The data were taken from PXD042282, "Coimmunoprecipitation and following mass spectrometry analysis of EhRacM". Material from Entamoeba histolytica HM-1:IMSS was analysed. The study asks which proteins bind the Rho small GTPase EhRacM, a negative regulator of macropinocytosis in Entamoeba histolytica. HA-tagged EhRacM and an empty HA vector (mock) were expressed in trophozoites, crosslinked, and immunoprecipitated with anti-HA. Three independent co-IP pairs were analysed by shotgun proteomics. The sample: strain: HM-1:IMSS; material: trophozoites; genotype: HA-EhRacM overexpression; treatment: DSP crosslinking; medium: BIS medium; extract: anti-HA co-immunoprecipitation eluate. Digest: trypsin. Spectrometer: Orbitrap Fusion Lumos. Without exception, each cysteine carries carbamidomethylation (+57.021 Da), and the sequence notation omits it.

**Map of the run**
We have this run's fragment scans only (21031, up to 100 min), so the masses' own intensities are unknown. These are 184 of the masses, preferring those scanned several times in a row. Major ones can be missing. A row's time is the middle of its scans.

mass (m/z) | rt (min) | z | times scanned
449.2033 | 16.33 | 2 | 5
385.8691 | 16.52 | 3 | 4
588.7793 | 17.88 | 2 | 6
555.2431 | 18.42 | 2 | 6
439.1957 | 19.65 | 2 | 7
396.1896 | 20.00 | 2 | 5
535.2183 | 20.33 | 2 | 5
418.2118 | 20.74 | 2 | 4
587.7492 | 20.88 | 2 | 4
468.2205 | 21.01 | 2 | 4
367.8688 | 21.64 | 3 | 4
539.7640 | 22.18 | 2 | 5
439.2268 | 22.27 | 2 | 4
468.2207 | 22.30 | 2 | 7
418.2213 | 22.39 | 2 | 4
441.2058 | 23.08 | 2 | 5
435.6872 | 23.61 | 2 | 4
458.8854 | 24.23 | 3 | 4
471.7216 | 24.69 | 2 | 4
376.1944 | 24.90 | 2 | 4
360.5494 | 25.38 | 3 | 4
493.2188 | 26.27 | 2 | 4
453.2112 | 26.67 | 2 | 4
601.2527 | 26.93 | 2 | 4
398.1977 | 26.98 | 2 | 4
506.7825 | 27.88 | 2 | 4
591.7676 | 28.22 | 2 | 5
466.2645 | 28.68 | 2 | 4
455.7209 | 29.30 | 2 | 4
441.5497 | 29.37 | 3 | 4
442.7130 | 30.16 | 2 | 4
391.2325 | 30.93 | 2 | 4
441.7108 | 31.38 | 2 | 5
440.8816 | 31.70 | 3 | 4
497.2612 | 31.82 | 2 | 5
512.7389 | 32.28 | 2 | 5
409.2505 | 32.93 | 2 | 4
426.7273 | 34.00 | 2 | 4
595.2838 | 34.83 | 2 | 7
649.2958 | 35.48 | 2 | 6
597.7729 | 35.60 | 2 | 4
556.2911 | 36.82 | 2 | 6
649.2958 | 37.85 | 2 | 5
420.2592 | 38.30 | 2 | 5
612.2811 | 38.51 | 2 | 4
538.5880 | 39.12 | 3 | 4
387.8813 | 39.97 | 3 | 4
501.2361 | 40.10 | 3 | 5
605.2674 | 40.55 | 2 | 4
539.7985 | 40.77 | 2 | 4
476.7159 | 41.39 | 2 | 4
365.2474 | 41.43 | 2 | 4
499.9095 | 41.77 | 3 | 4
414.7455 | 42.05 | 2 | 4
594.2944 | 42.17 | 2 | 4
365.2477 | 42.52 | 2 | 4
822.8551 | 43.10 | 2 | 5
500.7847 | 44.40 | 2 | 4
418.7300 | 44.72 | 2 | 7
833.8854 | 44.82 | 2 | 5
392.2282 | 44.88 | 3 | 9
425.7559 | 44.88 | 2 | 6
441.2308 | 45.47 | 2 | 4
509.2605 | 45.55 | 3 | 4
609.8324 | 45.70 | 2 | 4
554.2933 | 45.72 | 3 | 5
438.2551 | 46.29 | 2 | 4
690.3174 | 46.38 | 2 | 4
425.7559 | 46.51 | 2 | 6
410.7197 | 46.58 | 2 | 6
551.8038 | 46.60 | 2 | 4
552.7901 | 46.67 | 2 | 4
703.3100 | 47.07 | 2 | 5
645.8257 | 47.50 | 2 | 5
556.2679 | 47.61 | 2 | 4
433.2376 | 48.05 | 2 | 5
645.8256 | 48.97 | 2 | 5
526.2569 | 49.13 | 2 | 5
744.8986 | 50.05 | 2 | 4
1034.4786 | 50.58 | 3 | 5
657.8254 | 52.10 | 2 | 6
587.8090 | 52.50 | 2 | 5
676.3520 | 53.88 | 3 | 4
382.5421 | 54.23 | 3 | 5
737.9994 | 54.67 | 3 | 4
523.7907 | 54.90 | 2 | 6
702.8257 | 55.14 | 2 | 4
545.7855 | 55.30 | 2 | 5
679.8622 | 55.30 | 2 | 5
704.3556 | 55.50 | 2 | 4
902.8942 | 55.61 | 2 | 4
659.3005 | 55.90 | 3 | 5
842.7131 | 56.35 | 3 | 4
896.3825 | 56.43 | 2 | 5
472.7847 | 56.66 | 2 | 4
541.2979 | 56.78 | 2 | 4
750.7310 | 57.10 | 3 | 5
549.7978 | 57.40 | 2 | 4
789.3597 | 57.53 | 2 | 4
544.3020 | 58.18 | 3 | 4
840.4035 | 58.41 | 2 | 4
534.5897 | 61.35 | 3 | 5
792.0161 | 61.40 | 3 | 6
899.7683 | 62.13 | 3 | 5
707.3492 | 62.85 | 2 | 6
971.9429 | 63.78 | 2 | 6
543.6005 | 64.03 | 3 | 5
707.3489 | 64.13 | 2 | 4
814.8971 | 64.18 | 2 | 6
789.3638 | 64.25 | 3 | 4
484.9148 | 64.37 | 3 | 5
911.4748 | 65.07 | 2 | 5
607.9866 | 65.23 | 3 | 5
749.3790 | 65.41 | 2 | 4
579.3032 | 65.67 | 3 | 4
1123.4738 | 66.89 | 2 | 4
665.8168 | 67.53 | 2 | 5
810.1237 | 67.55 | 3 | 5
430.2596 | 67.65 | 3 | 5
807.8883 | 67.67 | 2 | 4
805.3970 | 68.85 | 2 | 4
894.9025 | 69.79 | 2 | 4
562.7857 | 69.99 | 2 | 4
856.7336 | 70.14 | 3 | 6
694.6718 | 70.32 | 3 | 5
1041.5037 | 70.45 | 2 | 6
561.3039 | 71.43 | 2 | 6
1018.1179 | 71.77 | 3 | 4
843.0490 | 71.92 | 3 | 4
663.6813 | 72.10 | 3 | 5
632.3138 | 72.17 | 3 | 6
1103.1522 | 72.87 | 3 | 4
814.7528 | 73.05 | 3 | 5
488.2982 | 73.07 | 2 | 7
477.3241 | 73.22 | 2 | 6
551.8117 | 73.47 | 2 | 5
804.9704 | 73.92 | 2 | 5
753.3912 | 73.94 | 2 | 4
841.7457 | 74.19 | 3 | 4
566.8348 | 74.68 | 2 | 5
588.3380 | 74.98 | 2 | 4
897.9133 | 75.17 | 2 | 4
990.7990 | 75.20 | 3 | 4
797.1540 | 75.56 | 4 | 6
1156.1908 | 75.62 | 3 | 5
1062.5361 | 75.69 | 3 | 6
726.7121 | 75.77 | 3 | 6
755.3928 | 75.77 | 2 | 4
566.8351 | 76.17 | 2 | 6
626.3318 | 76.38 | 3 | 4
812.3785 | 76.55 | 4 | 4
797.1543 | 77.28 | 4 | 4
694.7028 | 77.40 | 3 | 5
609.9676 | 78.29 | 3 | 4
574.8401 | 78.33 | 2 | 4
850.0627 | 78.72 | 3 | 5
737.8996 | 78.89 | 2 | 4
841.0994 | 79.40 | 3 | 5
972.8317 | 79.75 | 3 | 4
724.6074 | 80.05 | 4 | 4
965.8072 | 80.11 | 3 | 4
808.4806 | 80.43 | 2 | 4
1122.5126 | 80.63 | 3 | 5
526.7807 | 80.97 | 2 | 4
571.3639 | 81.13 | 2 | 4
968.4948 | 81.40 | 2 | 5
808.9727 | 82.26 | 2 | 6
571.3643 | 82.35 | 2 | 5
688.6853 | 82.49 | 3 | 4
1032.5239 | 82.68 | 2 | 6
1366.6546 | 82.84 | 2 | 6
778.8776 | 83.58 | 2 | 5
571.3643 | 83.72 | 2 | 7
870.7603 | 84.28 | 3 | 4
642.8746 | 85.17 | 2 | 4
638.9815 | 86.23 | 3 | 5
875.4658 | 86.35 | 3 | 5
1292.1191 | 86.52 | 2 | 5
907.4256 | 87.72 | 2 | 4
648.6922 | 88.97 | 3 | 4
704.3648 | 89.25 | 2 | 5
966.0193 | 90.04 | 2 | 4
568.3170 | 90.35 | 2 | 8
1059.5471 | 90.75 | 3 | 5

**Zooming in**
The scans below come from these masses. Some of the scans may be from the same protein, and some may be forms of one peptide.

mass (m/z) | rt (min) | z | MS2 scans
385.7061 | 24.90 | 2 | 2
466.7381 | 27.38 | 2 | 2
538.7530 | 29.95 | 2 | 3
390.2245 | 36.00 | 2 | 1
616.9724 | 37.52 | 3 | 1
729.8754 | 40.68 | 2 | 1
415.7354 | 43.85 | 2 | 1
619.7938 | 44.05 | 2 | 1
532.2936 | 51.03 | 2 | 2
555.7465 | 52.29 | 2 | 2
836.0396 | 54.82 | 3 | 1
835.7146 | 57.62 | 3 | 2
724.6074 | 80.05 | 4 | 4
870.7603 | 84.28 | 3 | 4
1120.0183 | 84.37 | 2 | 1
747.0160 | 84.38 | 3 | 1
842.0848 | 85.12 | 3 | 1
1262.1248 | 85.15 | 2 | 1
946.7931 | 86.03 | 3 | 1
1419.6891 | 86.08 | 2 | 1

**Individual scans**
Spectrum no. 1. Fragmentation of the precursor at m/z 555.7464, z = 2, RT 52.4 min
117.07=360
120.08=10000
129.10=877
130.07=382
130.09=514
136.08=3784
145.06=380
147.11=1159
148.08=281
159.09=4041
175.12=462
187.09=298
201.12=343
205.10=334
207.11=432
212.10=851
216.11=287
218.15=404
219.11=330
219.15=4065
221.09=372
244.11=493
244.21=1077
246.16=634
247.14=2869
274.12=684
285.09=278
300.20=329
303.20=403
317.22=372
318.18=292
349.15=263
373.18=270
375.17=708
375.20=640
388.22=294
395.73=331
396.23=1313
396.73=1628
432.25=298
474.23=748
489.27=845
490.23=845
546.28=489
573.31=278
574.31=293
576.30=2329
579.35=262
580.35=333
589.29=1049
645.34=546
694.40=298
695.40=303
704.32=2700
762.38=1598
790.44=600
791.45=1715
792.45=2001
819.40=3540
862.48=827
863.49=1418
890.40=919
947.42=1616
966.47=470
Top hit: YGWDVDEAR (confident)
From: Elongation factor 2 (EHI_166810, B1N306)
Ions assigned: 159.09 is imm(W), 136.08 is imm(Y), 704.32 is y6, 947.42 is y8, 589.29 is y5, 890.40 is y7, 490.23 is y4, 375.20 is y3, 246.16 is y2, 175.12 is y1, 221.09 is b2
Probable second peptide in the scan: VFAPNYVVAK, charge 2, m/z 554.31; its peaks: 147.11 is y1, 218.15 is y2, 247.14 is b2, 317.22 is y3, 318.18 is b3, 579.35 is y5, 790.44 is y7

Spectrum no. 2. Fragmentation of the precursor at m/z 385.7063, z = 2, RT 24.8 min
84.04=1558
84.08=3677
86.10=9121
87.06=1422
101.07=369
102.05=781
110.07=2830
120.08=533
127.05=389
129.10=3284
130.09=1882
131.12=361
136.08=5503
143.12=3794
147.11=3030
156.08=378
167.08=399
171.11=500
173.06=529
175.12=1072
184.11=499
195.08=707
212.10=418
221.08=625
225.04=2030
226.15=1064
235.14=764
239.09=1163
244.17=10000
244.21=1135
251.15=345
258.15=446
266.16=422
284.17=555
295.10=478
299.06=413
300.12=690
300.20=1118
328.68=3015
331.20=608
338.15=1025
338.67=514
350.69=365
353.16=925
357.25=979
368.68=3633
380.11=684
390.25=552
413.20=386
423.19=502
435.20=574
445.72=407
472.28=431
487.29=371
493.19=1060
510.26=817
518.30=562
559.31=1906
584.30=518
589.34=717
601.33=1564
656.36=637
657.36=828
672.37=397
Top hit: NPSDLPK (confident)
From: Elongation factor 2 (EHI_166810, B1N306)
Ions assigned: 244.17 is y2, 86.10 is imm(L/I), 84.08 is imm(K-NH3), 129.10 is y1-H2O, 147.11 is y1, 328.68 is y6 2+, 559.31 is y5, 130.09 is y1-NH3, 87.06 is a1, 226.15 is y2-H2O, 357.25 is y3, 195.08 is b2-NH3, 300.12 is internal PSD, 656.36 is y6, 184.11 is a2, 472.28 is y4, 212.10 is b2, 413.20 is internal PSDL

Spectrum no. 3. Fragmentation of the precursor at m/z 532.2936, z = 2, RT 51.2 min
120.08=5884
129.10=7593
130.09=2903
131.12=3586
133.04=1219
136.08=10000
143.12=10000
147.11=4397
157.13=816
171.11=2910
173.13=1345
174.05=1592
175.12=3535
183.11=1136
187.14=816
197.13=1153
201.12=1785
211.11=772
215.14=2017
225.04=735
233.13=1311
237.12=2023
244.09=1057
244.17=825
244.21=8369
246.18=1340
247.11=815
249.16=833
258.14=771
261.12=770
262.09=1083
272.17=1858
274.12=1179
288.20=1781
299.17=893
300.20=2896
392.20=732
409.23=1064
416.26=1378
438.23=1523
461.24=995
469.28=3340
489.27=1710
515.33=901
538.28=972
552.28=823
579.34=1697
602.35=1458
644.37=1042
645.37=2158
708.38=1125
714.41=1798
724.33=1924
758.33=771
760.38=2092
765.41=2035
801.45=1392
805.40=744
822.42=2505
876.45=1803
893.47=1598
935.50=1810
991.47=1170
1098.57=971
Top hit: GIQYLNEVK (confident)
From: Elongation factor 2 (EHI_166810, B1N306)
Ions assigned: 136.08 is imm(Y), 143.12 is a2, 129.10 is y1-H2O, 147.11 is y1, 171.11 is b2, 130.09 is y1-NH3, 765.41 is y6, 876.45 is y7-NH3, 489.27 is y4, 893.47 is y7, 438.23 is y7-H2O 2+, 602.35 is y5, 246.18 is y2, 299.17 is b3

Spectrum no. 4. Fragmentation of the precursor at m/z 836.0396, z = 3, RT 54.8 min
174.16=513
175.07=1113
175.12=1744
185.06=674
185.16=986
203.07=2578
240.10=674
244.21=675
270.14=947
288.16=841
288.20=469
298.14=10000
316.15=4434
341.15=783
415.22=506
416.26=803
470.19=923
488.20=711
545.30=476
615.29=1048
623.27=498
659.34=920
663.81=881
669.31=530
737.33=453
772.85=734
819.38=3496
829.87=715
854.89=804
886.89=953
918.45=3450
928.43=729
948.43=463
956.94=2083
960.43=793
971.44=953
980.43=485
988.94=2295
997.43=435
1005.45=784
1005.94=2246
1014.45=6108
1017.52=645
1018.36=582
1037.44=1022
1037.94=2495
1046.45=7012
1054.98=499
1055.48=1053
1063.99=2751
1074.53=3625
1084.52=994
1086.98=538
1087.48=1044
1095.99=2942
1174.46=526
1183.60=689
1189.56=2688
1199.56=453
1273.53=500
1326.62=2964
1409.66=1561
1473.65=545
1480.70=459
Top hit: DSIVN[+0.9840]GFNNAM[+15.9949]HDGVVCNEQIR (confident)
From: Elongation factor 2 (EHI_166810, B1N306)
Ions assigned: 298.14 is b3-H2O, 1046.45 is y18 2+, 1014.45 is y18-CH4SO 2+, 316.15 is b3, 1074.53 is y9, 819.38 is y6, 918.45 is y7, 1326.62 is y11, 1095.99 is y19 2+, 1063.99 is y19-CH4SO 2+, 1189.56 is y10, 203.07 is b2, 1037.94 is y18-NH3 2+, 988.94 is y17 2+, 956.94 is y17-CH4SO 2+, 175.12 is y1, 1409.66 is y12-CH4SO, 175.07 is a2, 1087.48 is y19-NH3 2+, 1037.44 is y18-H2O 2+, 886.89 is y15 2+, 659.34 is y5, 663.81 is y11 2+, 288.16 is a3, 854.89 is y15-CH4SO 2+, 416.26 is y3, 960.43 is y16 2+, 772.85 is y13 2+, 928.43 is y16-CH4SO 2+, 829.87 is y14 2+, 185.06 is b2-H2O, 1017.52 is y8, 1473.65 is y12, 1086.98 is y19-H2O 2+, 415.22 is b4, 980.43 is y17-NH3 2+, 545.30 is y4, 288.20 is y2, 1480.70 is y13-CH4SO, 737.33 is y12 2+

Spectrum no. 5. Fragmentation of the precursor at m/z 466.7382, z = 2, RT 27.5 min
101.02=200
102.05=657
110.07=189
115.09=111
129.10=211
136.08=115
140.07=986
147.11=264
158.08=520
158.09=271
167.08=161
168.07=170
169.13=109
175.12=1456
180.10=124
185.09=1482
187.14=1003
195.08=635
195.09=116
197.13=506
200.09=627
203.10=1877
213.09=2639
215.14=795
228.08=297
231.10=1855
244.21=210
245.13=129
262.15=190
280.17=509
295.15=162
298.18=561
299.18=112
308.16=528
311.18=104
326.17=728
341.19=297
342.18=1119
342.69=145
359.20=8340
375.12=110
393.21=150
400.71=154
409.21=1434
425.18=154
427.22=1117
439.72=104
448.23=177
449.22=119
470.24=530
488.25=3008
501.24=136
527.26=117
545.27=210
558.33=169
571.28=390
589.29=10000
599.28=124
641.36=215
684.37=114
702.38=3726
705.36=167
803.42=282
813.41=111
Top hit: ETITEPSR (confident)
From: Elongation factor 2 (EHI_166810, B1N306)
Ions assigned: 589.29 is y5, 359.20 is y3, 702.38 is y6, 488.25 is y4, 213.09 is b2-H2O, 203.10 is a2, 231.10 is b2, 185.09 is internal PS, 175.12 is y1, 342.18 is y3-NH3, 427.22 is b4-H2O, 187.14 is internal TI-CO, 215.14 is internal TI, 326.17 is b3-H2O, 102.05 is a1, 470.24 is y4-H2O, 197.13 is internal TI-H2O, 571.28 is y5-H2O, 341.19 is y3-H2O, 803.42 is y7, 158.09 is y1-NH3, 262.15 is y2, 295.15 is y5 2+, 167.08 is internal PS-H2O, 393.21 is y7-H2O 2+, 342.69 is y6-H2O 2+, 245.13 is y2-NH3, 684.37 is y6-H2O

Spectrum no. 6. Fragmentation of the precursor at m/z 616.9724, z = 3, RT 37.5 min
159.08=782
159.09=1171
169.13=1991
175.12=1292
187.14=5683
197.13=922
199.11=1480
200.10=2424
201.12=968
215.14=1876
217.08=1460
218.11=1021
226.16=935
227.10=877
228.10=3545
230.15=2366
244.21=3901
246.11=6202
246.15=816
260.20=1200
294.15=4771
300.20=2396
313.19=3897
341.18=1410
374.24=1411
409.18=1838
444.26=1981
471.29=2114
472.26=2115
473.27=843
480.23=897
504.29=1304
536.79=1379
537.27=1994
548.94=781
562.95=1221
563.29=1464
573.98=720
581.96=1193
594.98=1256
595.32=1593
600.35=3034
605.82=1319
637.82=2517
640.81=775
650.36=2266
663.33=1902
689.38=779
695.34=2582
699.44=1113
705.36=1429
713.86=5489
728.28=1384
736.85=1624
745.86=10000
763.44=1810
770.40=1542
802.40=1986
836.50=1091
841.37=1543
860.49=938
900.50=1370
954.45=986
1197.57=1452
Top hit: SGTITDSDTAHIIKDM[+15.9949]K (confident)
From: Elongation factor 2 (EHI_166810, B1N306)
Ions assigned: 745.86 is y13 2+, 246.11 is b3, 713.86 is y13-CH4SO 2+, 294.15 is y2, 228.10 is b3-H2O, 695.34 is y12 2+, 637.82 is y11 2+, 230.15 is y2-CH4SO, 650.36 is y5, 537.27 is y4, 802.40 is y14 2+, 663.33 is y12-CH4SO 2+, 409.18 is y3, 763.44 is y6, 736.85 is y13-H2O 2+, 770.40 is y14-CH4SO 2+, 341.18 is b4-H2O, 536.79 is y9 2+, 900.50 is y7, 605.82 is y11-CH4SO 2+, 699.44 is y6-CH4SO, 836.50 is y7-CH4SO, 218.11 is a3, 473.27 is y4-CH4SO

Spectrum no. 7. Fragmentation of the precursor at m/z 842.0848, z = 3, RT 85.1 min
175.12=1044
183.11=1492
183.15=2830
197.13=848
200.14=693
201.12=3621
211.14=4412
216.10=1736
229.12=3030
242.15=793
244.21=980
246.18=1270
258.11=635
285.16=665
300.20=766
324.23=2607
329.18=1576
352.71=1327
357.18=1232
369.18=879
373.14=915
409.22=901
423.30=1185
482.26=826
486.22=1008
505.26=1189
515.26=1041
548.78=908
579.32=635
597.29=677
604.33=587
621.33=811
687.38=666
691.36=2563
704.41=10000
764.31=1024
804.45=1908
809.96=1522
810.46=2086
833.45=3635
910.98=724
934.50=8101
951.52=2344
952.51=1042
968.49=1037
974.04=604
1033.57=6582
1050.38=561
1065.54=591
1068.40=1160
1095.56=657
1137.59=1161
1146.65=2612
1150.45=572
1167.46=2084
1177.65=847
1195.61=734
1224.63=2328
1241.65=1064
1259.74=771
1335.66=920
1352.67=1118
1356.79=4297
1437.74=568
Top hit: DLQEDYCSGVPLIVTEPVVSFR picked at isotope +1 (confident)
From: Elongation factor 2 (EHI_166810, B1N306)
Ions assigned: 704.41 is y6, 934.50 is y8, 1033.57 is y9, 211.14 is internal PL, 1356.79 is y12, 833.45 is y7, 201.12 is a2, 229.12 is b2, 183.15 is internal PL-CO, 1146.65 is y10, 324.23 is internal PLI, 1167.46 is b10, 329.18 is a3, 352.71 is y6 2+, 357.18 is b3, 423.30 is internal VPLI, 1068.40 is b9, 175.12 is y1, 764.31 is b6, 486.22 is b4, 373.14 is internal QED, 409.22 is y3, 197.13 is internal VP, 242.15 is internal LQ, 1259.74 is y11, 1195.61 is y21-H2O 2+, 687.38 is y6-NH3, 258.11 is internal QE, 1050.38 is b9-H2O

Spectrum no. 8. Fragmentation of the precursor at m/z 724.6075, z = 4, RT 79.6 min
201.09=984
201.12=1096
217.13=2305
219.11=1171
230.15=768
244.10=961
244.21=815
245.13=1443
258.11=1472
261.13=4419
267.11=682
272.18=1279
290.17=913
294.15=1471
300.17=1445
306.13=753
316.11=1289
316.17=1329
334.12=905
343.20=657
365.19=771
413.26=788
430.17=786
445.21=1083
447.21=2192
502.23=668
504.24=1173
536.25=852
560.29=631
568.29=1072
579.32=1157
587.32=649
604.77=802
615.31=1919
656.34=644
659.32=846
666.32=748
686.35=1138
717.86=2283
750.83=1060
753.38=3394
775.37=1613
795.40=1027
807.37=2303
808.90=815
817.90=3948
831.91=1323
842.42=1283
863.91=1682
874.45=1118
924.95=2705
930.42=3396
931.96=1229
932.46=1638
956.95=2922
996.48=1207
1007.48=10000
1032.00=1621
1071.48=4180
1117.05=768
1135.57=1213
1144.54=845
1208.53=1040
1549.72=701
Top hit: AFPFAEGLAEDIEAGEIKPDTDFKER (confident)
From: Elongation factor 2 (EHI_166810, B1N306)
Ions assigned: 1007.48 is y8, 817.90 is y14 2+, 753.38 is y13 2+, 717.86 is y12 2+, 447.21 is y7-NH3 2+, 615.31 is internal PFAEGL, 932.46 is y16 2+ 13C, 1032.00 is y18 2+, 258.11 is internal AEG, 316.17 is b3, 316.11 is internal AED, 931.96 is y16 2+, 1135.57 is y9, 996.48 is y17 2+, 504.24 is y8 2+, 219.11 is b2, 579.32 is y4, 874.45 is y15 2+, 445.21 is internal PFAE, 568.29 is y9 2+, 795.40 is y6, 290.17 is y4 2+, 808.90 is y14-H2O 2+, 1117.05 is y20 2+, 502.23 is internal PFAEG
Probable second peptide in the scan: IM[+15.9949]WLLYEHPEADFFAM[+15.9949]K, charge 3, m/z 725.01; its peaks: 261.13 is b2, 294.15 is y2, 365.19 is y3, 560.29 is b4, 659.32 is y5, 1071.48 is y9, 1208.53 is y10

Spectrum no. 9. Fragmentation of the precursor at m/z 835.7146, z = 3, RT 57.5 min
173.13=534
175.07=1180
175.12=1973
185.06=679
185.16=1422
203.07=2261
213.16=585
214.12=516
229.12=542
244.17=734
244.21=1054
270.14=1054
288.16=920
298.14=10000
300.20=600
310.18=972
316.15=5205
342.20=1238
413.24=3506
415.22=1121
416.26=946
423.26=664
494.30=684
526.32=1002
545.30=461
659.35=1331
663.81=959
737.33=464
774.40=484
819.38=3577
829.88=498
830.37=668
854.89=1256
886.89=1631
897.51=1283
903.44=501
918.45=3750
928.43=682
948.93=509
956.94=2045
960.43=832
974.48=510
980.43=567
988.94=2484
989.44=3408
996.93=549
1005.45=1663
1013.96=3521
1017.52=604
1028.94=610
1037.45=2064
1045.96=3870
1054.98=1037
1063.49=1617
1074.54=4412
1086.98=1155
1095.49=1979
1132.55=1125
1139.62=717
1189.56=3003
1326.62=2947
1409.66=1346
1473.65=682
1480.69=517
Against scan 4, the neutral mass is about 0.97 Da lighter. Recurring here: that scan's y11, y11 2+, y12, y12 2+, y14 2+, y15 2+, y16 2+ and y17 2+. Shifted by that mass, divided by the ion's charge: that scan's y18 2+ to 1045.96, y19 2+ to 1095.49.
Top hit: DSIVNGFNNAM[+15.9949]HDGVVCNEQIR (confident)
From: Elongation factor 2 (EHI_166810, B1N306)
Ions assigned: 298.14 is b3-H2O, 316.15 is b3, 1074.54 is y9, 1045.96 is y18 2+, 918.45 is y7, 819.38 is y6, 1013.96 is y18-CH4SO 2+, 989.44 is y17 2+ 13C, 1189.56 is y10, 1326.62 is y11, 988.94 is y17 2+, 203.07 is b2, 1037.45 is y18-NH3 2+, 956.94 is y17-CH4SO 2+, 1095.49 is y19 2+, 175.12 is y1, 886.89 is y15 2+, 1063.49 is y19-CH4SO 2+, 185.16 is internal IV-CO, 1409.66 is y12-CH4SO, 659.35 is y5, 854.89 is y15-CH4SO 2+, 175.07 is a2, 1086.98 is y19-NH3 2+, 415.22 is b4, 663.81 is y11 2+, 416.26 is y3, 288.16 is a3, 960.43 is y16 2+, 928.43 is y16-CH4SO 2+, 1473.65 is y12, 185.06 is b2-H2O, 830.37 is b8-NH3, 1017.52 is y8, 213.16 is internal IV, 980.43 is y17-NH3 2+, 1480.69 is y13-CH4SO, 214.12 is internal VN, 829.88 is y14 2+, 737.33 is y12 2+, 545.30 is y4

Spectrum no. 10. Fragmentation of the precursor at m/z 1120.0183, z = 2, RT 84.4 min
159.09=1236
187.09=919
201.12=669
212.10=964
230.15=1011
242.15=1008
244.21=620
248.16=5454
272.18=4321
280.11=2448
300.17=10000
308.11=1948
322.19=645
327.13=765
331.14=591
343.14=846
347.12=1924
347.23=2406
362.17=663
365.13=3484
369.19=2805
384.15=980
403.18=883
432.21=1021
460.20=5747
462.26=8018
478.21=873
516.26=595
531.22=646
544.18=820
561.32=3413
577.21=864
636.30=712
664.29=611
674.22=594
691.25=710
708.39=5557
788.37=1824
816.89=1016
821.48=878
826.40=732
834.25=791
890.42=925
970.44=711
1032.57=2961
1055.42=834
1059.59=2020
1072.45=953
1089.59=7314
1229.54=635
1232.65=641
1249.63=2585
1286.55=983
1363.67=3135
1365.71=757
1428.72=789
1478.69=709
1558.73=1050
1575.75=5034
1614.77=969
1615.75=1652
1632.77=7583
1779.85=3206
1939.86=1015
Top hit: IWCFGPDNCGPNLFVDVTK (confident)
From: Elongation factor 2 (EHI_166810, B1N306)
Ions assigned: 300.17 is b2, 462.26 is y4, 1632.77 is y15, 1089.59 is y10, 460.20 is b3, 708.39 is y6, 248.16 is y2, 1575.75 is y14, 272.18 is a2, 365.13 is internal CFG, 561.32 is y5, 1779.85 is y16, 1363.67 is y12, 1032.57 is y9, 1249.63 is y11, 280.11 is internal CF-CO, 347.23 is y3, 308.11 is internal CF, 347.12 is internal WC, 788.37 is y14 2+, 1615.75 is y15-NH3, 159.09 is imm(W), 1558.73 is y14-NH3, 432.21 is a3, 816.89 is y15 2+, 1939.86 is y17, 230.15 is y2-H2O, 384.15 is internal GPDN, 1614.77 is y15-H2O, 212.10 is internal PN, 890.42 is y16 2+, 821.48 is y7, 544.18 is internal PDNCG, 327.13 is internal PDN, 636.30 is a5, 970.44 is y17 2+, 1478.69 is y13, 201.12 is internal VT, 362.17 is internal FVD, 664.29 is b5

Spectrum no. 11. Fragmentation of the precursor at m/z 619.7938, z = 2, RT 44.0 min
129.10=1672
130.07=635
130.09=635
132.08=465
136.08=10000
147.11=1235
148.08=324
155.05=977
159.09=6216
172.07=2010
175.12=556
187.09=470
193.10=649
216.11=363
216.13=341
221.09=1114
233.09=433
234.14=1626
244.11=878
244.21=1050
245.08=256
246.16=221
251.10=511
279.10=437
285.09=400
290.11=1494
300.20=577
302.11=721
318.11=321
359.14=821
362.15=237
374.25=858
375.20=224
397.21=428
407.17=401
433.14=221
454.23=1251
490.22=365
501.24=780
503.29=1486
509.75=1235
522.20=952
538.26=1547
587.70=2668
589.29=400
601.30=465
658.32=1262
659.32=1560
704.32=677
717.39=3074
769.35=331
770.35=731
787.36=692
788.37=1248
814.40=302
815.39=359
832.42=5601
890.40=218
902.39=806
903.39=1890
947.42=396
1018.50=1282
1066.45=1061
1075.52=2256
Against scan 1, the neutral mass is about 128.09 Da heavier. Shared peaks include that scan's b2. Shifted by that mass: scan 1's y2 to 374.25 (y3 here), y3 to 503.29 (y4 here), y5 to 717.39 (y6 here), y6 to 832.42 (y7 here), y7 to 1018.50 (y8 here).
Top hit: YGWDVDEARK (confident)
From: Elongation factor 2 (EHI_166810, B1N306)
Ions assigned: 136.08 is imm(Y), 159.09 is imm(W), 832.42 is y7, 717.39 is y6, 1075.52 is y9, 129.10 is y1-H2O, 538.26 is y9 2+, 503.29 is y4, 1018.50 is y8, 147.11 is y1, 509.75 is y8 2+, 221.09 is b2, 522.20 is b4, 244.11 is internal GW, 374.25 is y3, 359.14 is internal GWD, 501.24 is y8-NH3 2+, 302.11 is internal WD, 193.10 is a2, 130.09 is y1-NH3, 601.30 is y5-NH3, 407.17 is b3, 216.11 is internal GW-CO, 815.39 is y7-NH3, 814.40 is y7-H2O, 245.08 is internal DE
Probable second peptide in the scan: GNYDEGFGYSK, charge 2, m/z 618.76; its peaks: 172.07 is b2, 234.14 is y2, 397.21 is y3, 454.23 is y4, 658.32 is y6, 787.36 is y7, 902.39 is y8

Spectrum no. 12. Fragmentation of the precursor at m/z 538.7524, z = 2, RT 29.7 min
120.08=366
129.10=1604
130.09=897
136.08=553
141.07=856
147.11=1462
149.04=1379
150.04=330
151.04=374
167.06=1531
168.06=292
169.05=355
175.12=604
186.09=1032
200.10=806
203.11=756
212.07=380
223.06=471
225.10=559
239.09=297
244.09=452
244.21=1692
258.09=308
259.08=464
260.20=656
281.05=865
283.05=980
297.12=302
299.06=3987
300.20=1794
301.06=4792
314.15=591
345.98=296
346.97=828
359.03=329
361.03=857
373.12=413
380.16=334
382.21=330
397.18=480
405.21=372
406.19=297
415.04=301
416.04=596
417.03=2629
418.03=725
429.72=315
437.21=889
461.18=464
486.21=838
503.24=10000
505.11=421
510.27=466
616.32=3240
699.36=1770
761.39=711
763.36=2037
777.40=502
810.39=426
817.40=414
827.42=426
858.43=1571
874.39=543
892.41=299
Top hit: GGAQM[+15.9949]IPCAR (confident)
From: Elongation factor 2 (EHI_166810, B1N306)
Ions assigned: 503.24 is y4, 616.32 is y5, 763.36 is y6, 699.36 is y6-CH4SO, 186.09 is b3, 486.21 is y4-NH3, 175.12 is y1, 314.15 is b4, 874.39 is y7-NH3, 397.18 is b5-CH4SO, 510.27 is b6-CH4SO, 461.18 is b5, 827.42 is y7-CH4SO, 297.12 is b4-NH3, 406.19 is y3

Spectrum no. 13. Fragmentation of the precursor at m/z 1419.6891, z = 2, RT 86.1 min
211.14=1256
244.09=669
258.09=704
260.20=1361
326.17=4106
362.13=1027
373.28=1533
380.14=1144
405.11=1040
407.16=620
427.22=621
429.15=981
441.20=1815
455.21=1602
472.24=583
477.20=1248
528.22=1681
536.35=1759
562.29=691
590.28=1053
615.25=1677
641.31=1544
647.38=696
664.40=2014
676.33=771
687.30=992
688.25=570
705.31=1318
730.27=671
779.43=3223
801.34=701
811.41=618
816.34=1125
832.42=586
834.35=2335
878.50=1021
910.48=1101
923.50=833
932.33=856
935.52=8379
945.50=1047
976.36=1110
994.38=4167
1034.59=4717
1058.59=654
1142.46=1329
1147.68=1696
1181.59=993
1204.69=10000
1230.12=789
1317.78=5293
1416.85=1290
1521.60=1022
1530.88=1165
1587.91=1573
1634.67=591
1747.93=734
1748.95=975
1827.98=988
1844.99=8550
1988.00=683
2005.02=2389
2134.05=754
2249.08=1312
Top hit: YTDPIDECPCGNVIGLVGVDQYLLK (confident)
From: Elongation factor 2 (EHI_166810, B1N306)
Ions assigned: 1204.69 is y11, 1844.99 is y17, 935.52 is y8, 1317.78 is y12, 1034.59 is y9, 994.38 is b8, 326.17 is internal DPI, 779.43 is y6, 2005.02 is y18, 834.35 is b7, 664.40 is y5, 441.20 is internal DPID, 536.35 is y4, 1147.68 is y10, 528.22 is internal PCGNV, 615.25 is internal PIDEC, 455.21 is internal PIDE, 1587.91 is y15, 641.31 is internal PCGNVI, 373.28 is y3, 260.20 is y2, 705.31 is b6, 2249.08 is y20, 1416.85 is y13, 211.14 is internal PI, 477.20 is b4, 1530.88 is y14, 380.14 is b3, 816.34 is b7-H2O, 976.36 is b8-H2O, 590.28 is b5, 405.11 is internal DEC, 362.13 is b3-H2O, 1521.60 is b13, 878.50 is y7, 1181.59 is y21 2+, 687.30 is b6-H2O, 1827.98 is y17-NH3, 429.15 is internal PCGN, 1748.95 is y16 13C, 1230.12 is y22 2+, 2134.05 is y19, 1747.93 is y16, 258.09 is internal CP, 647.38 is y5-NH3, 562.29 is a5, 1988.00 is y18-NH3, 244.09 is internal DQ, 427.22 is internal TDPI, 407.16 is internal DQY, 1634.67 is b14

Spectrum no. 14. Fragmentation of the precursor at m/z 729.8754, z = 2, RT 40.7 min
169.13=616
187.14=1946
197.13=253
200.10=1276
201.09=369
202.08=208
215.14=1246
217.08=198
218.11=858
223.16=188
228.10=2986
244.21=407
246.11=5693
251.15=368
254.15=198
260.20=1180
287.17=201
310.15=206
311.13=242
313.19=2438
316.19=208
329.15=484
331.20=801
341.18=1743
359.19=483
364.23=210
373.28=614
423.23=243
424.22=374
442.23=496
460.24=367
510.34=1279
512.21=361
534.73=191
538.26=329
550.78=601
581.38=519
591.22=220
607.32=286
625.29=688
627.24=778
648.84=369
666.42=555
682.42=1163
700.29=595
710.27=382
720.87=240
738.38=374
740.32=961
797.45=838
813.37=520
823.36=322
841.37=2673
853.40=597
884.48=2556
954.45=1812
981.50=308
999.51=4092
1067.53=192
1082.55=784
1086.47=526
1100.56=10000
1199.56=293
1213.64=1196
Against scan 6, this peptide measures about 390.16 Da lighter. Recurring here: scan 6's b3. Shifted by that mass, divided by the ion's charge: scan 6's y5 to 260.20 (y2 here), y6 to 373.28 (y3 here), y7 to 510.34 (y4 here), y13 2+ to 550.78 (y10 2+ here), y14 2+ to 607.32 (y11 2+ here).
Top hit: SGTITDSDTAHIIK (confident)
From: Elongation factor 2 (EHI_166810, B1N306)
Ions assigned: 1100.56 is y10, 246.11 is b3, 999.51 is y9, 228.10 is b3-H2O, 884.48 is y8, 187.14 is internal TI-CO, 341.18 is b4-H2O, 510.34 is y4, 215.14 is internal TI, 1213.64 is y11, 260.20 is y2, 682.42 is y6, 218.11 is a3, 797.45 is y7, 331.20 is a4, 1082.55 is y10-H2O, 373.28 is y3, 550.78 is y10 2+, 1086.47 is b11, 581.38 is y5, 442.23 is b5-H2O, 359.19 is b4, 648.84 is y12-H2O 2+, 251.15 is internal HI, 460.24 is b5, 981.50 is y9-H2O, 1199.56 is b12, 607.32 is y11 2+, 197.13 is internal TI-H2O, 423.23 is internal TAHI, 720.87 is precursor-H2O 2+, 364.23 is internal HII, 316.19 is internal TIT, 310.15 is internal TAH, 217.08 is internal TD, 534.73 is b11-H2O 2+, 223.16 is internal HI-CO

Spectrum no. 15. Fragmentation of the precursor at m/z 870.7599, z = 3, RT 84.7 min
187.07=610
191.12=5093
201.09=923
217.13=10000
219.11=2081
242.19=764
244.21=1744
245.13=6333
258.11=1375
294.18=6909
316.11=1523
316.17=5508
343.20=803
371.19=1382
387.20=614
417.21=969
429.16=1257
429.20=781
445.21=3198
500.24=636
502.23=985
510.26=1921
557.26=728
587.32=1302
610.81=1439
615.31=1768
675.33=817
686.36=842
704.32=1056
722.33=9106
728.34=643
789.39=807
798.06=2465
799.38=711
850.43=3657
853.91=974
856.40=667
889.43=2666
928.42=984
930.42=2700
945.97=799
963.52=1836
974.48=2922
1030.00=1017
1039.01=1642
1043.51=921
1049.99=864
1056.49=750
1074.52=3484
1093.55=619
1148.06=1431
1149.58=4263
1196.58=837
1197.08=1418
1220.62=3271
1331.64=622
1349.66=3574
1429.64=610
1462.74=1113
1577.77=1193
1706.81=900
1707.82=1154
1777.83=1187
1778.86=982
Compared with scan 8, the neutral mass is about 285.14 Da lighter. Shared peaks include that scan's b2 and b3. Moved by the same mass, divided by the ion's charge: scan 8's y4 to 294.18 (y2 here), y6 to 510.26 (y4 here), y8 to 722.33 (y6 here), y9 to 850.43 (y7 here), y13 2+ to 610.81 (y11 2+ here).
Top hit: AFPFAEGLAEDIEAGEIKPDTDFK (confident)
From: Elongation factor 2 (EHI_166810, B1N306)
Ions assigned: 217.13 is internal FP-CO, 722.33 is y6, 294.18 is y2, 245.13 is internal FP, 316.17 is b3, 191.12 is a2, 1149.58 is y10, 850.43 is y7, 1349.66 is y12, 1074.52 is y20 2+, 1220.62 is y11, 445.21 is internal PFAE, 974.48 is y18 2+, 889.43 is y16 2+, 798.06 is y22 3+, 219.11 is b2, 510.26 is y4, 963.52 is y8, 615.31 is internal PFAEGL, 1039.01 is y19 2+, 316.11 is internal AED, 610.81 is y11 2+, 1148.06 is y21 2+, 1197.08 is y22 2+ 13C, 371.19 is internal AEGL, 258.11 is internal AEG, 429.16 is internal PDTD, 1577.77 is y14, 1707.82 is y15 13C, 1462.74 is y13, 704.32 is y6-H2O, 1030.00 is y19-H2O 2+, 502.23 is internal PFAEG, 853.91 is y15 2+, 201.09 is internal AE, 1706.81 is y15, 1196.58 is y22 2+, 675.33 is y12 2+, 789.39 is y14 2+, 945.97 is y17 2+, 429.20 is internal LAED, 242.19 is internal IK, 1331.64 is y12-H2O, 187.07 is internal EG

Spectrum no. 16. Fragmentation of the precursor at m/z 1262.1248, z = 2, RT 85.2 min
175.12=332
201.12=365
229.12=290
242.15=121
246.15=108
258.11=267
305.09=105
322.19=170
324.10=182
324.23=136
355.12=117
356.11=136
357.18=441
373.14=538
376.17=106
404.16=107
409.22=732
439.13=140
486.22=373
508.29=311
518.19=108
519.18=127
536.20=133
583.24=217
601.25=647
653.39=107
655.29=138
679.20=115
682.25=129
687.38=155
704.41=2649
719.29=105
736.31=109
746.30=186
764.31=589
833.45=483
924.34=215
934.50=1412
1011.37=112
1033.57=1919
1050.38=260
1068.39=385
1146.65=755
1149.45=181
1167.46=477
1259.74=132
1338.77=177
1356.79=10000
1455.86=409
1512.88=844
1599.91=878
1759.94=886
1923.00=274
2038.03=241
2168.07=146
Top hit: DLQEDYCSGVPLIVTEPVVSFR (confident)
From: Elongation factor 2 (EHI_166810, B1N306)
Ions assigned: 1356.79 is y12, 704.41 is y6, 1033.57 is y9, 934.50 is y8, 1759.94 is y16, 1599.91 is y15, 1512.88 is y14, 1146.65 is y10, 409.22 is y3, 601.25 is b5, 764.31 is b6, 373.14 is internal QED, 833.45 is y7, 1167.46 is b10, 357.18 is b3, 1455.86 is y13, 1068.39 is b9, 486.22 is b4, 201.12 is a2, 175.12 is y1, 508.29 is y4, 229.12 is b2, 1923.00 is y17, 258.11 is internal QE, 1050.38 is b9-H2O, 2038.03 is y18, 583.24 is b5-H2O, 924.34 is b7, 746.30 is b6-H2O, 324.10 is internal YC, 1149.45 is b10-H2O, 1338.77 is y12-H2O, 322.19 is y2, 687.38 is y6-NH3, 439.13 is internal DYC, 324.23 is internal PLI, 536.20 is internal QEDY, 1259.74 is y11, 242.15 is internal LQ, 355.12 is internal QED-H2O, 1011.37 is b8, 736.31 is a6, 404.16 is internal CSGV, 653.39 is internal PLIVTE, 305.09 is internal CSG

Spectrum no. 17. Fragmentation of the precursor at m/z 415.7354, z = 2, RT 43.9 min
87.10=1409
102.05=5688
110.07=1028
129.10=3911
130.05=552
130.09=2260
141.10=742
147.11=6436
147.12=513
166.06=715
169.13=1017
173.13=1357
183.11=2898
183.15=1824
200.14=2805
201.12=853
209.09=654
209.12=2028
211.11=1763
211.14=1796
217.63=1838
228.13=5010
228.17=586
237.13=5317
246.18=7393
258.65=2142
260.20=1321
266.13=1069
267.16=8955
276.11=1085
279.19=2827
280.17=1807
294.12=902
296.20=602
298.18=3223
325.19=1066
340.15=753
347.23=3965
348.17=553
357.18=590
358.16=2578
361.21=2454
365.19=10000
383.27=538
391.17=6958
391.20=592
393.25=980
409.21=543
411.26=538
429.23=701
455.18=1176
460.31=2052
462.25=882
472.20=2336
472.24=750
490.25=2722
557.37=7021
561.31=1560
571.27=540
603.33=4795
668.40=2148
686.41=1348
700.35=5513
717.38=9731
Top hit: INLEDVK (confident)
From: Elongation factor 2 (EHI_166810, B1N306)
Ions assigned: 717.38 is y6, 246.18 is y2, 147.11 is y1, 102.05 is imm(E), 700.35 is y6-NH3, 228.13 is b2, 603.33 is y5, 129.10 is y1-H2O, 200.14 is a2, 490.25 is y4, 358.16 is internal LED, 361.21 is y3, 472.20 is internal NLED, 130.09 is y1-NH3, 211.11 is b2-NH3, 340.15 is internal LED-H2O, 472.24 is y4-H2O, 357.18 is internal NLE, 228.17 is y2-H2O
Probable second peptide in the scan: VHQPVEPLSIK, charge 3, m/z 416.24; its peaks: 237.13 is b2, 260.20 is y2, 347.23 is y3, 365.19 is b3, 460.31 is y4, 462.25 is b4, 557.37 is y5, 561.31 is b5, 686.41 is y6

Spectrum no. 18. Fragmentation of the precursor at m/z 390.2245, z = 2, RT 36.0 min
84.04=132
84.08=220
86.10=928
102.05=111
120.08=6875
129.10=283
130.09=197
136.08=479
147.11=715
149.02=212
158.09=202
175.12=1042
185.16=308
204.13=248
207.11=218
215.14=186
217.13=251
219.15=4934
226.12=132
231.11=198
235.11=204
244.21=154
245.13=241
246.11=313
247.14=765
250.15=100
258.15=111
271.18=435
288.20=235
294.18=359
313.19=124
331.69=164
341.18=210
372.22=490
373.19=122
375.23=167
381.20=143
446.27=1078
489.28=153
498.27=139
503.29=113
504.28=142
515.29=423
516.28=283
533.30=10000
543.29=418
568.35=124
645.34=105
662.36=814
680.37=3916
Top hit: VFSGTIR (confident)
From: Elongation factor 2 (EHI_166810, B1N306)
Ions assigned: 533.30 is y5, 120.08 is imm(F), 219.15 is a2, 680.37 is y6, 446.27 is y4, 175.12 is y1, 86.10 is imm(L/I), 662.36 is y6-H2O, 247.14 is b2, 372.22 is y3-NH3, 271.18 is y2-NH3, 515.29 is y5-H2O, 246.11 is internal SGT, 516.28 is y5-NH3, 288.20 is y2, 207.11 is internal FS-CO, 235.11 is internal FS, 158.09 is y1-NH3, 215.14 is internal TI, 331.69 is y6-H2O 2+, 373.19 is b4-H2O, 258.15 is y5-H2O 2+

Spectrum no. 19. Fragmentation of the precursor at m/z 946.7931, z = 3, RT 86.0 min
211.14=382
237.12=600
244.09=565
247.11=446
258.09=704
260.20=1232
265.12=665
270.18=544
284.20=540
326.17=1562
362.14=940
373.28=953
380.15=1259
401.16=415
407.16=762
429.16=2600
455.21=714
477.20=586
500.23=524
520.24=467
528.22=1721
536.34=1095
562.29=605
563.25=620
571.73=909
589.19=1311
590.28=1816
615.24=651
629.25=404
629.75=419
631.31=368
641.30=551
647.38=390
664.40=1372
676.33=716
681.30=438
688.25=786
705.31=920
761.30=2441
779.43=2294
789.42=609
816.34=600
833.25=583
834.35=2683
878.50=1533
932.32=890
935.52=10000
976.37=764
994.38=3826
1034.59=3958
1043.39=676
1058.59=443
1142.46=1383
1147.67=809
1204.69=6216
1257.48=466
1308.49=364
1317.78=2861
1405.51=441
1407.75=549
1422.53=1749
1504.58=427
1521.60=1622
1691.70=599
Same neutral mass as scan 13, in a different charge state and at about the same time. Recurring here: that scan's y5, y6, y7, y8, y9, y10, y11 and y12.
Top hit: YTDPIDECPCGNVIGLVGVDQYLLK (confident)
From: Elongation factor 2 (EHI_166810, B1N306)
Ions assigned: 935.52 is y8, 1204.69 is y11, 1034.59 is y9, 994.38 is b8, 1317.78 is y12, 834.35 is b7, 429.16 is internal PCGN, 779.43 is y6, 590.28 is b5, 1422.53 is b12, 528.22 is internal PCGNV, 1521.60 is b13, 326.17 is internal DPI, 878.50 is y7, 664.40 is y5, 380.15 is b3, 260.20 is y2, 536.34 is y4, 373.28 is y3, 362.14 is b3-H2O, 705.31 is b6, 1147.67 is y10, 976.37 is b8-H2O, 407.16 is internal DQY, 455.21 is internal PIDE, 258.09 is internal CP, 265.12 is b2, 615.24 is internal PIDEC, 562.29 is a5, 237.12 is a2, 816.34 is b7-H2O, 1691.70 is b15, 477.20 is b4, 244.09 is internal DQ, 641.30 is internal PCGNVI, 270.18 is internal VIG, 284.20 is internal IGL, 520.24 is internal DQYL, 247.11 is b2-H2O, 1405.51 is b12-NH3, 1504.58 is b13-NH3, 647.38 is y5-NH3, 211.14 is internal PI, 1308.49 is b11

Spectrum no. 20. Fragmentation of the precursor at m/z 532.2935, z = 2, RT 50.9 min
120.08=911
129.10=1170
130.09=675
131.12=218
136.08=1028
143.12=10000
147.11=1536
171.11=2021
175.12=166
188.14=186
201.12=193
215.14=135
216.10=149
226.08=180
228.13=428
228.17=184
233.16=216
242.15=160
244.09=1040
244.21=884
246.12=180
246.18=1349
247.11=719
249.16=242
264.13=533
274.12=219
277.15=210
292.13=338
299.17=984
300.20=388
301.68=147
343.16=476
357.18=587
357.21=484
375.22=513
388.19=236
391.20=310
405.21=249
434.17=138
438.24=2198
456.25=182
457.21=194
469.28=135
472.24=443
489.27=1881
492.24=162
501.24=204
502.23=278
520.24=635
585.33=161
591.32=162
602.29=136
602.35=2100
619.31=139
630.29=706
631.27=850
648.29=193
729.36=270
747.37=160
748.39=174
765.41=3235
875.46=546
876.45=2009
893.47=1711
Same precursor as scan 3 and at about the same time. The peaks in common include scan 3's b2, b3, y1, y2, y4, y5, y6 and y7.
Top hit: GIQYLNEVK (confident)
From: Elongation factor 2 (EHI_166810, B1N306)
Ions assigned: 143.12 is a2, 765.41 is y6, 438.24 is y7-H2O 2+, 602.35 is y5, 171.11 is b2, 876.45 is y7-NH3, 489.27 is y4, 893.47 is y7, 147.11 is y1, 246.18 is y2, 129.10 is y1-H2O, 244.09 is internal NE, 136.08 is imm(Y), 299.17 is b3, 130.09 is y1-NH3, 520.24 is internal YLNE, 357.18 is internal LNE, 875.46 is y7-H2O, 264.13 is internal QY-CO, 375.22 is y3, 357.21 is y3-H2O, 343.16 is internal NEV, 472.24 is y4-NH3, 228.13 is internal LN, 292.13 is internal QY, 391.20 is internal YLN, 405.21 is internal IQY, 249.16 is internal YL-CO, 277.15 is internal YL, 228.17 is y2-H2O, 456.25 is internal LNEV, 226.08 is internal NE-H2O, 748.39 is y6-NH3, 585.33 is y5-NH3, 242.15 is internal IQ, 216.10 is internal NE-CO, 301.68 is y5 2+

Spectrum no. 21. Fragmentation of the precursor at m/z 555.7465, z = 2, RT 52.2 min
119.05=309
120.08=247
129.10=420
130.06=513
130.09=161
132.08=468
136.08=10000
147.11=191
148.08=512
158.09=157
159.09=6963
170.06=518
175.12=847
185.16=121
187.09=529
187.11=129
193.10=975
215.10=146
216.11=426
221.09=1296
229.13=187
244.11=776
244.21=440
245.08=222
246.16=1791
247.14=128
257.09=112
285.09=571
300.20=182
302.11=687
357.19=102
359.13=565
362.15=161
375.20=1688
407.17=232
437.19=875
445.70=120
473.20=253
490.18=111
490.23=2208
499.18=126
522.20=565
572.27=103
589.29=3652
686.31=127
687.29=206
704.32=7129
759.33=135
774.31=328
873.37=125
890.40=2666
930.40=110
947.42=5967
Same precursor as scan 1 and at about the same time. The peaks in common include that scan's y1, y2, y3, y4, y5, y6, y7 and y8.
Top hit: YGWDVDEAR (confident)
From: Elongation factor 2 (EHI_166810, B1N306)
Ions assigned: 136.08 is imm(Y), 704.32 is y6, 159.09 is imm(W), 947.42 is y8, 589.29 is y5, 890.40 is y7, 490.23 is y4, 246.16 is y2, 375.20 is y3, 221.09 is b2, 193.10 is a2, 437.19 is y7-NH3 2+, 175.12 is y1, 244.11 is internal GW, 302.11 is internal WD, 359.13 is internal GWD, 522.20 is b4, 216.11 is internal GW-CO, 473.20 is y4-NH3, 407.17 is b3, 245.08 is internal DE, 687.29 is y6-NH3, 229.13 is y2-NH3, 158.09 is y1-NH3, 215.10 is internal DV, 187.11 is internal DV-CO, 686.31 is y6-H2O, 873.37 is y7-NH3, 445.70 is y7 2+, 930.40 is y8-NH3, 572.27 is y5-NH3, 357.19 is y3-H2O

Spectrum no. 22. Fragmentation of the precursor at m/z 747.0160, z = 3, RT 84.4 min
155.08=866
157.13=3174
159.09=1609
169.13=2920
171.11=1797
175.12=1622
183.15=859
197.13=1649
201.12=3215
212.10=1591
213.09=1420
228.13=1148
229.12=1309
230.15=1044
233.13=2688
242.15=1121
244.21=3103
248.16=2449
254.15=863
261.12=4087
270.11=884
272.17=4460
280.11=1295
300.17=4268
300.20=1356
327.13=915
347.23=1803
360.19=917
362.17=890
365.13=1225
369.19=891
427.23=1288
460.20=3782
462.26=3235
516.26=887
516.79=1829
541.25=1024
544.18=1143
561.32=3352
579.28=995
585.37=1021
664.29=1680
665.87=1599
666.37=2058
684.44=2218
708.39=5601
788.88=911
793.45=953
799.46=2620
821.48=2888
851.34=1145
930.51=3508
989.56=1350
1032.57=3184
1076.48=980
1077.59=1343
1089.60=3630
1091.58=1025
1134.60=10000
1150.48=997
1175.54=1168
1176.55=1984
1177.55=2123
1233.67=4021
The same neutral mass as scan 10, at another charge and at about the same time. The peaks in common include scan 10's y2, y3, y4, y5, y6, y7, y9 and y10.
Top hit: IWCFGPDNCGPNLFVDVTK (confident)
From: Elongation factor 2 (EHI_166810, B1N306)
Ions assigned: 708.39 is y6, 272.17 is a2, 300.17 is b2, 460.20 is b3, 1089.60 is y10, 561.32 is y5, 462.26 is y4, 1032.57 is y9, 821.48 is y7, 248.16 is y2, 516.79 is y9 2+, 347.23 is y3, 664.29 is b5, 159.09 is imm(W), 365.13 is internal CFG, 544.18 is internal PDNCG, 230.15 is y2-H2O, 327.13 is internal PDN, 362.17 is internal FVD, 270.11 is internal GPD
Probable second peptide in the scan: YPVGFMDVLSIPR, charge 2, m/z 747.40; its peaks: 175.12 is y1, 261.12 is b2, 360.19 is b3, 585.37 is y5, 684.44 is y6, 799.46 is y7, 930.51 is y8, 1134.60 is y10, 1233.67 is y11

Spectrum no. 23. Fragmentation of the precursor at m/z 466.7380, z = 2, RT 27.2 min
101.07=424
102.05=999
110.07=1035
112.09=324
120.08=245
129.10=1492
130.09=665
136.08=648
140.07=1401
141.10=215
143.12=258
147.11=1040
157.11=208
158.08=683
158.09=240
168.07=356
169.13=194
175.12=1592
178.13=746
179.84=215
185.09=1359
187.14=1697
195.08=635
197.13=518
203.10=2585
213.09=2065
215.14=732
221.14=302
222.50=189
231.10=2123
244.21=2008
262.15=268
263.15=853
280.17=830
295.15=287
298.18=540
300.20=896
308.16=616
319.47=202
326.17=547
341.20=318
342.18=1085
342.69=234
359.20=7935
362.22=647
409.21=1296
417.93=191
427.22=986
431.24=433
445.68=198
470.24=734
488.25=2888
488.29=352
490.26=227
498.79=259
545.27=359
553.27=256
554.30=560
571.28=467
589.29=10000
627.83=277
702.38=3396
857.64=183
The same precursor as scan 5 and at about the same time. Shared peaks include scan 5's b2, y1, y2, y3, y4, y5, y5 2+ and y6.
Top hit: ETITEPSR (confident)
From: Elongation factor 2 (EHI_166810, B1N306)
Ions assigned: 589.29 is y5, 359.20 is y3, 702.38 is y6, 488.25 is y4, 203.10 is a2, 231.10 is b2, 213.09 is b2-H2O, 187.14 is internal TI-CO, 175.12 is y1, 185.09 is internal PS, 342.18 is y3-NH3, 102.05 is a1, 427.22 is b4-H2O, 470.24 is y4-H2O, 215.14 is internal TI, 326.17 is b3-H2O, 197.13 is internal TI-H2O, 571.28 is y5-H2O, 112.09 is imm(R-NH3), 341.20 is y3-H2O, 295.15 is y5 2+, 262.15 is y2, 158.09 is y1-NH3, 342.69 is y6-H2O 2+, 157.11 is y1-H2O

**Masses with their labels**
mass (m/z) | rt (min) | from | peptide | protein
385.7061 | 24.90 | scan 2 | NPSDLPK | Elongation factor 2 (B1N306)
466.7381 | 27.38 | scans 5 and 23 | ETITEPSR | Elongation factor 2 (B1N306)
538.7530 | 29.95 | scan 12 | GGAQM[+15.9949]IPCAR | Elongation factor 2 (B1N306)
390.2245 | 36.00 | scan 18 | VFSGTIR | Elongation factor 2 (B1N306)
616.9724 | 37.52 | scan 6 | SGTITDSDTAHIIKDM[+15.9949]K | Elongation factor 2 (B1N306)
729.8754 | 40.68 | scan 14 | SGTITDSDTAHIIK | Elongation factor 2 (B1N306)
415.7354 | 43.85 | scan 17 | INLEDVK | Elongation factor 2 (B1N306)
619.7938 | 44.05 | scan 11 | YGWDVDEARK | Elongation factor 2 (B1N306)
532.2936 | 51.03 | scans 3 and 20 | GIQYLNEVK | Elongation factor 2 (B1N306)
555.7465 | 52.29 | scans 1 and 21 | YGWDVDEAR | Elongation factor 2 (B1N306)
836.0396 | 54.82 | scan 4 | DSIVN[+0.9840]GFNNAM[+15.9949]HDGVVCNEQIR | Elongation factor 2 (B1N306)
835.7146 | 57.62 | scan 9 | DSIVNGFNNAM[+15.9949]HDGVVCNEQIR | Elongation factor 2 (B1N306)
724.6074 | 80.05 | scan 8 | AFPFAEGLAEDIEAGEIKPDTDFKER | Elongation factor 2 (B1N306)
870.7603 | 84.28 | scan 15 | AFPFAEGLAEDIEAGEIKPDTDFK | Elongation factor 2 (B1N306)
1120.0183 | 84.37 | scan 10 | IWCFGPDNCGPNLFVDVTK | Elongation factor 2 (B1N306)
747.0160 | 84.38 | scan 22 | IWCFGPDNCGPNLFVDVTK | Elongation factor 2 (B1N306)
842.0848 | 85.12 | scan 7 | DLQEDYCSGVPLIVTEPVVSFR picked at isotope +1 | Elongation factor 2 (B1N306)
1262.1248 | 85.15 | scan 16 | DLQEDYCSGVPLIVTEPVVSFR | Elongation factor 2 (B1N306)
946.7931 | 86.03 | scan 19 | YTDPIDECPCGNVIGLVGVDQYLLK | Elongation factor 2 (B1N306)
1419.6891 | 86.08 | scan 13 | YTDPIDECPCGNVIGLVGVDQYLLK | Elongation factor 2 (B1N306)

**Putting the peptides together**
- Scans 1, 2, 3, 4, 5, 6, 7, 8, 9, 10, 11, 12, 13, 14, 15, 16, 17, 18, 19, 20, 21, 22 and 23: 16 peptides of Elongation factor 2 (EHI_166810, B1N306). These scans cover residues 398-404, 439-480, 495-501, 542-571, 589-614, 622-681, 685-691 and 733-742 of its 874 residues.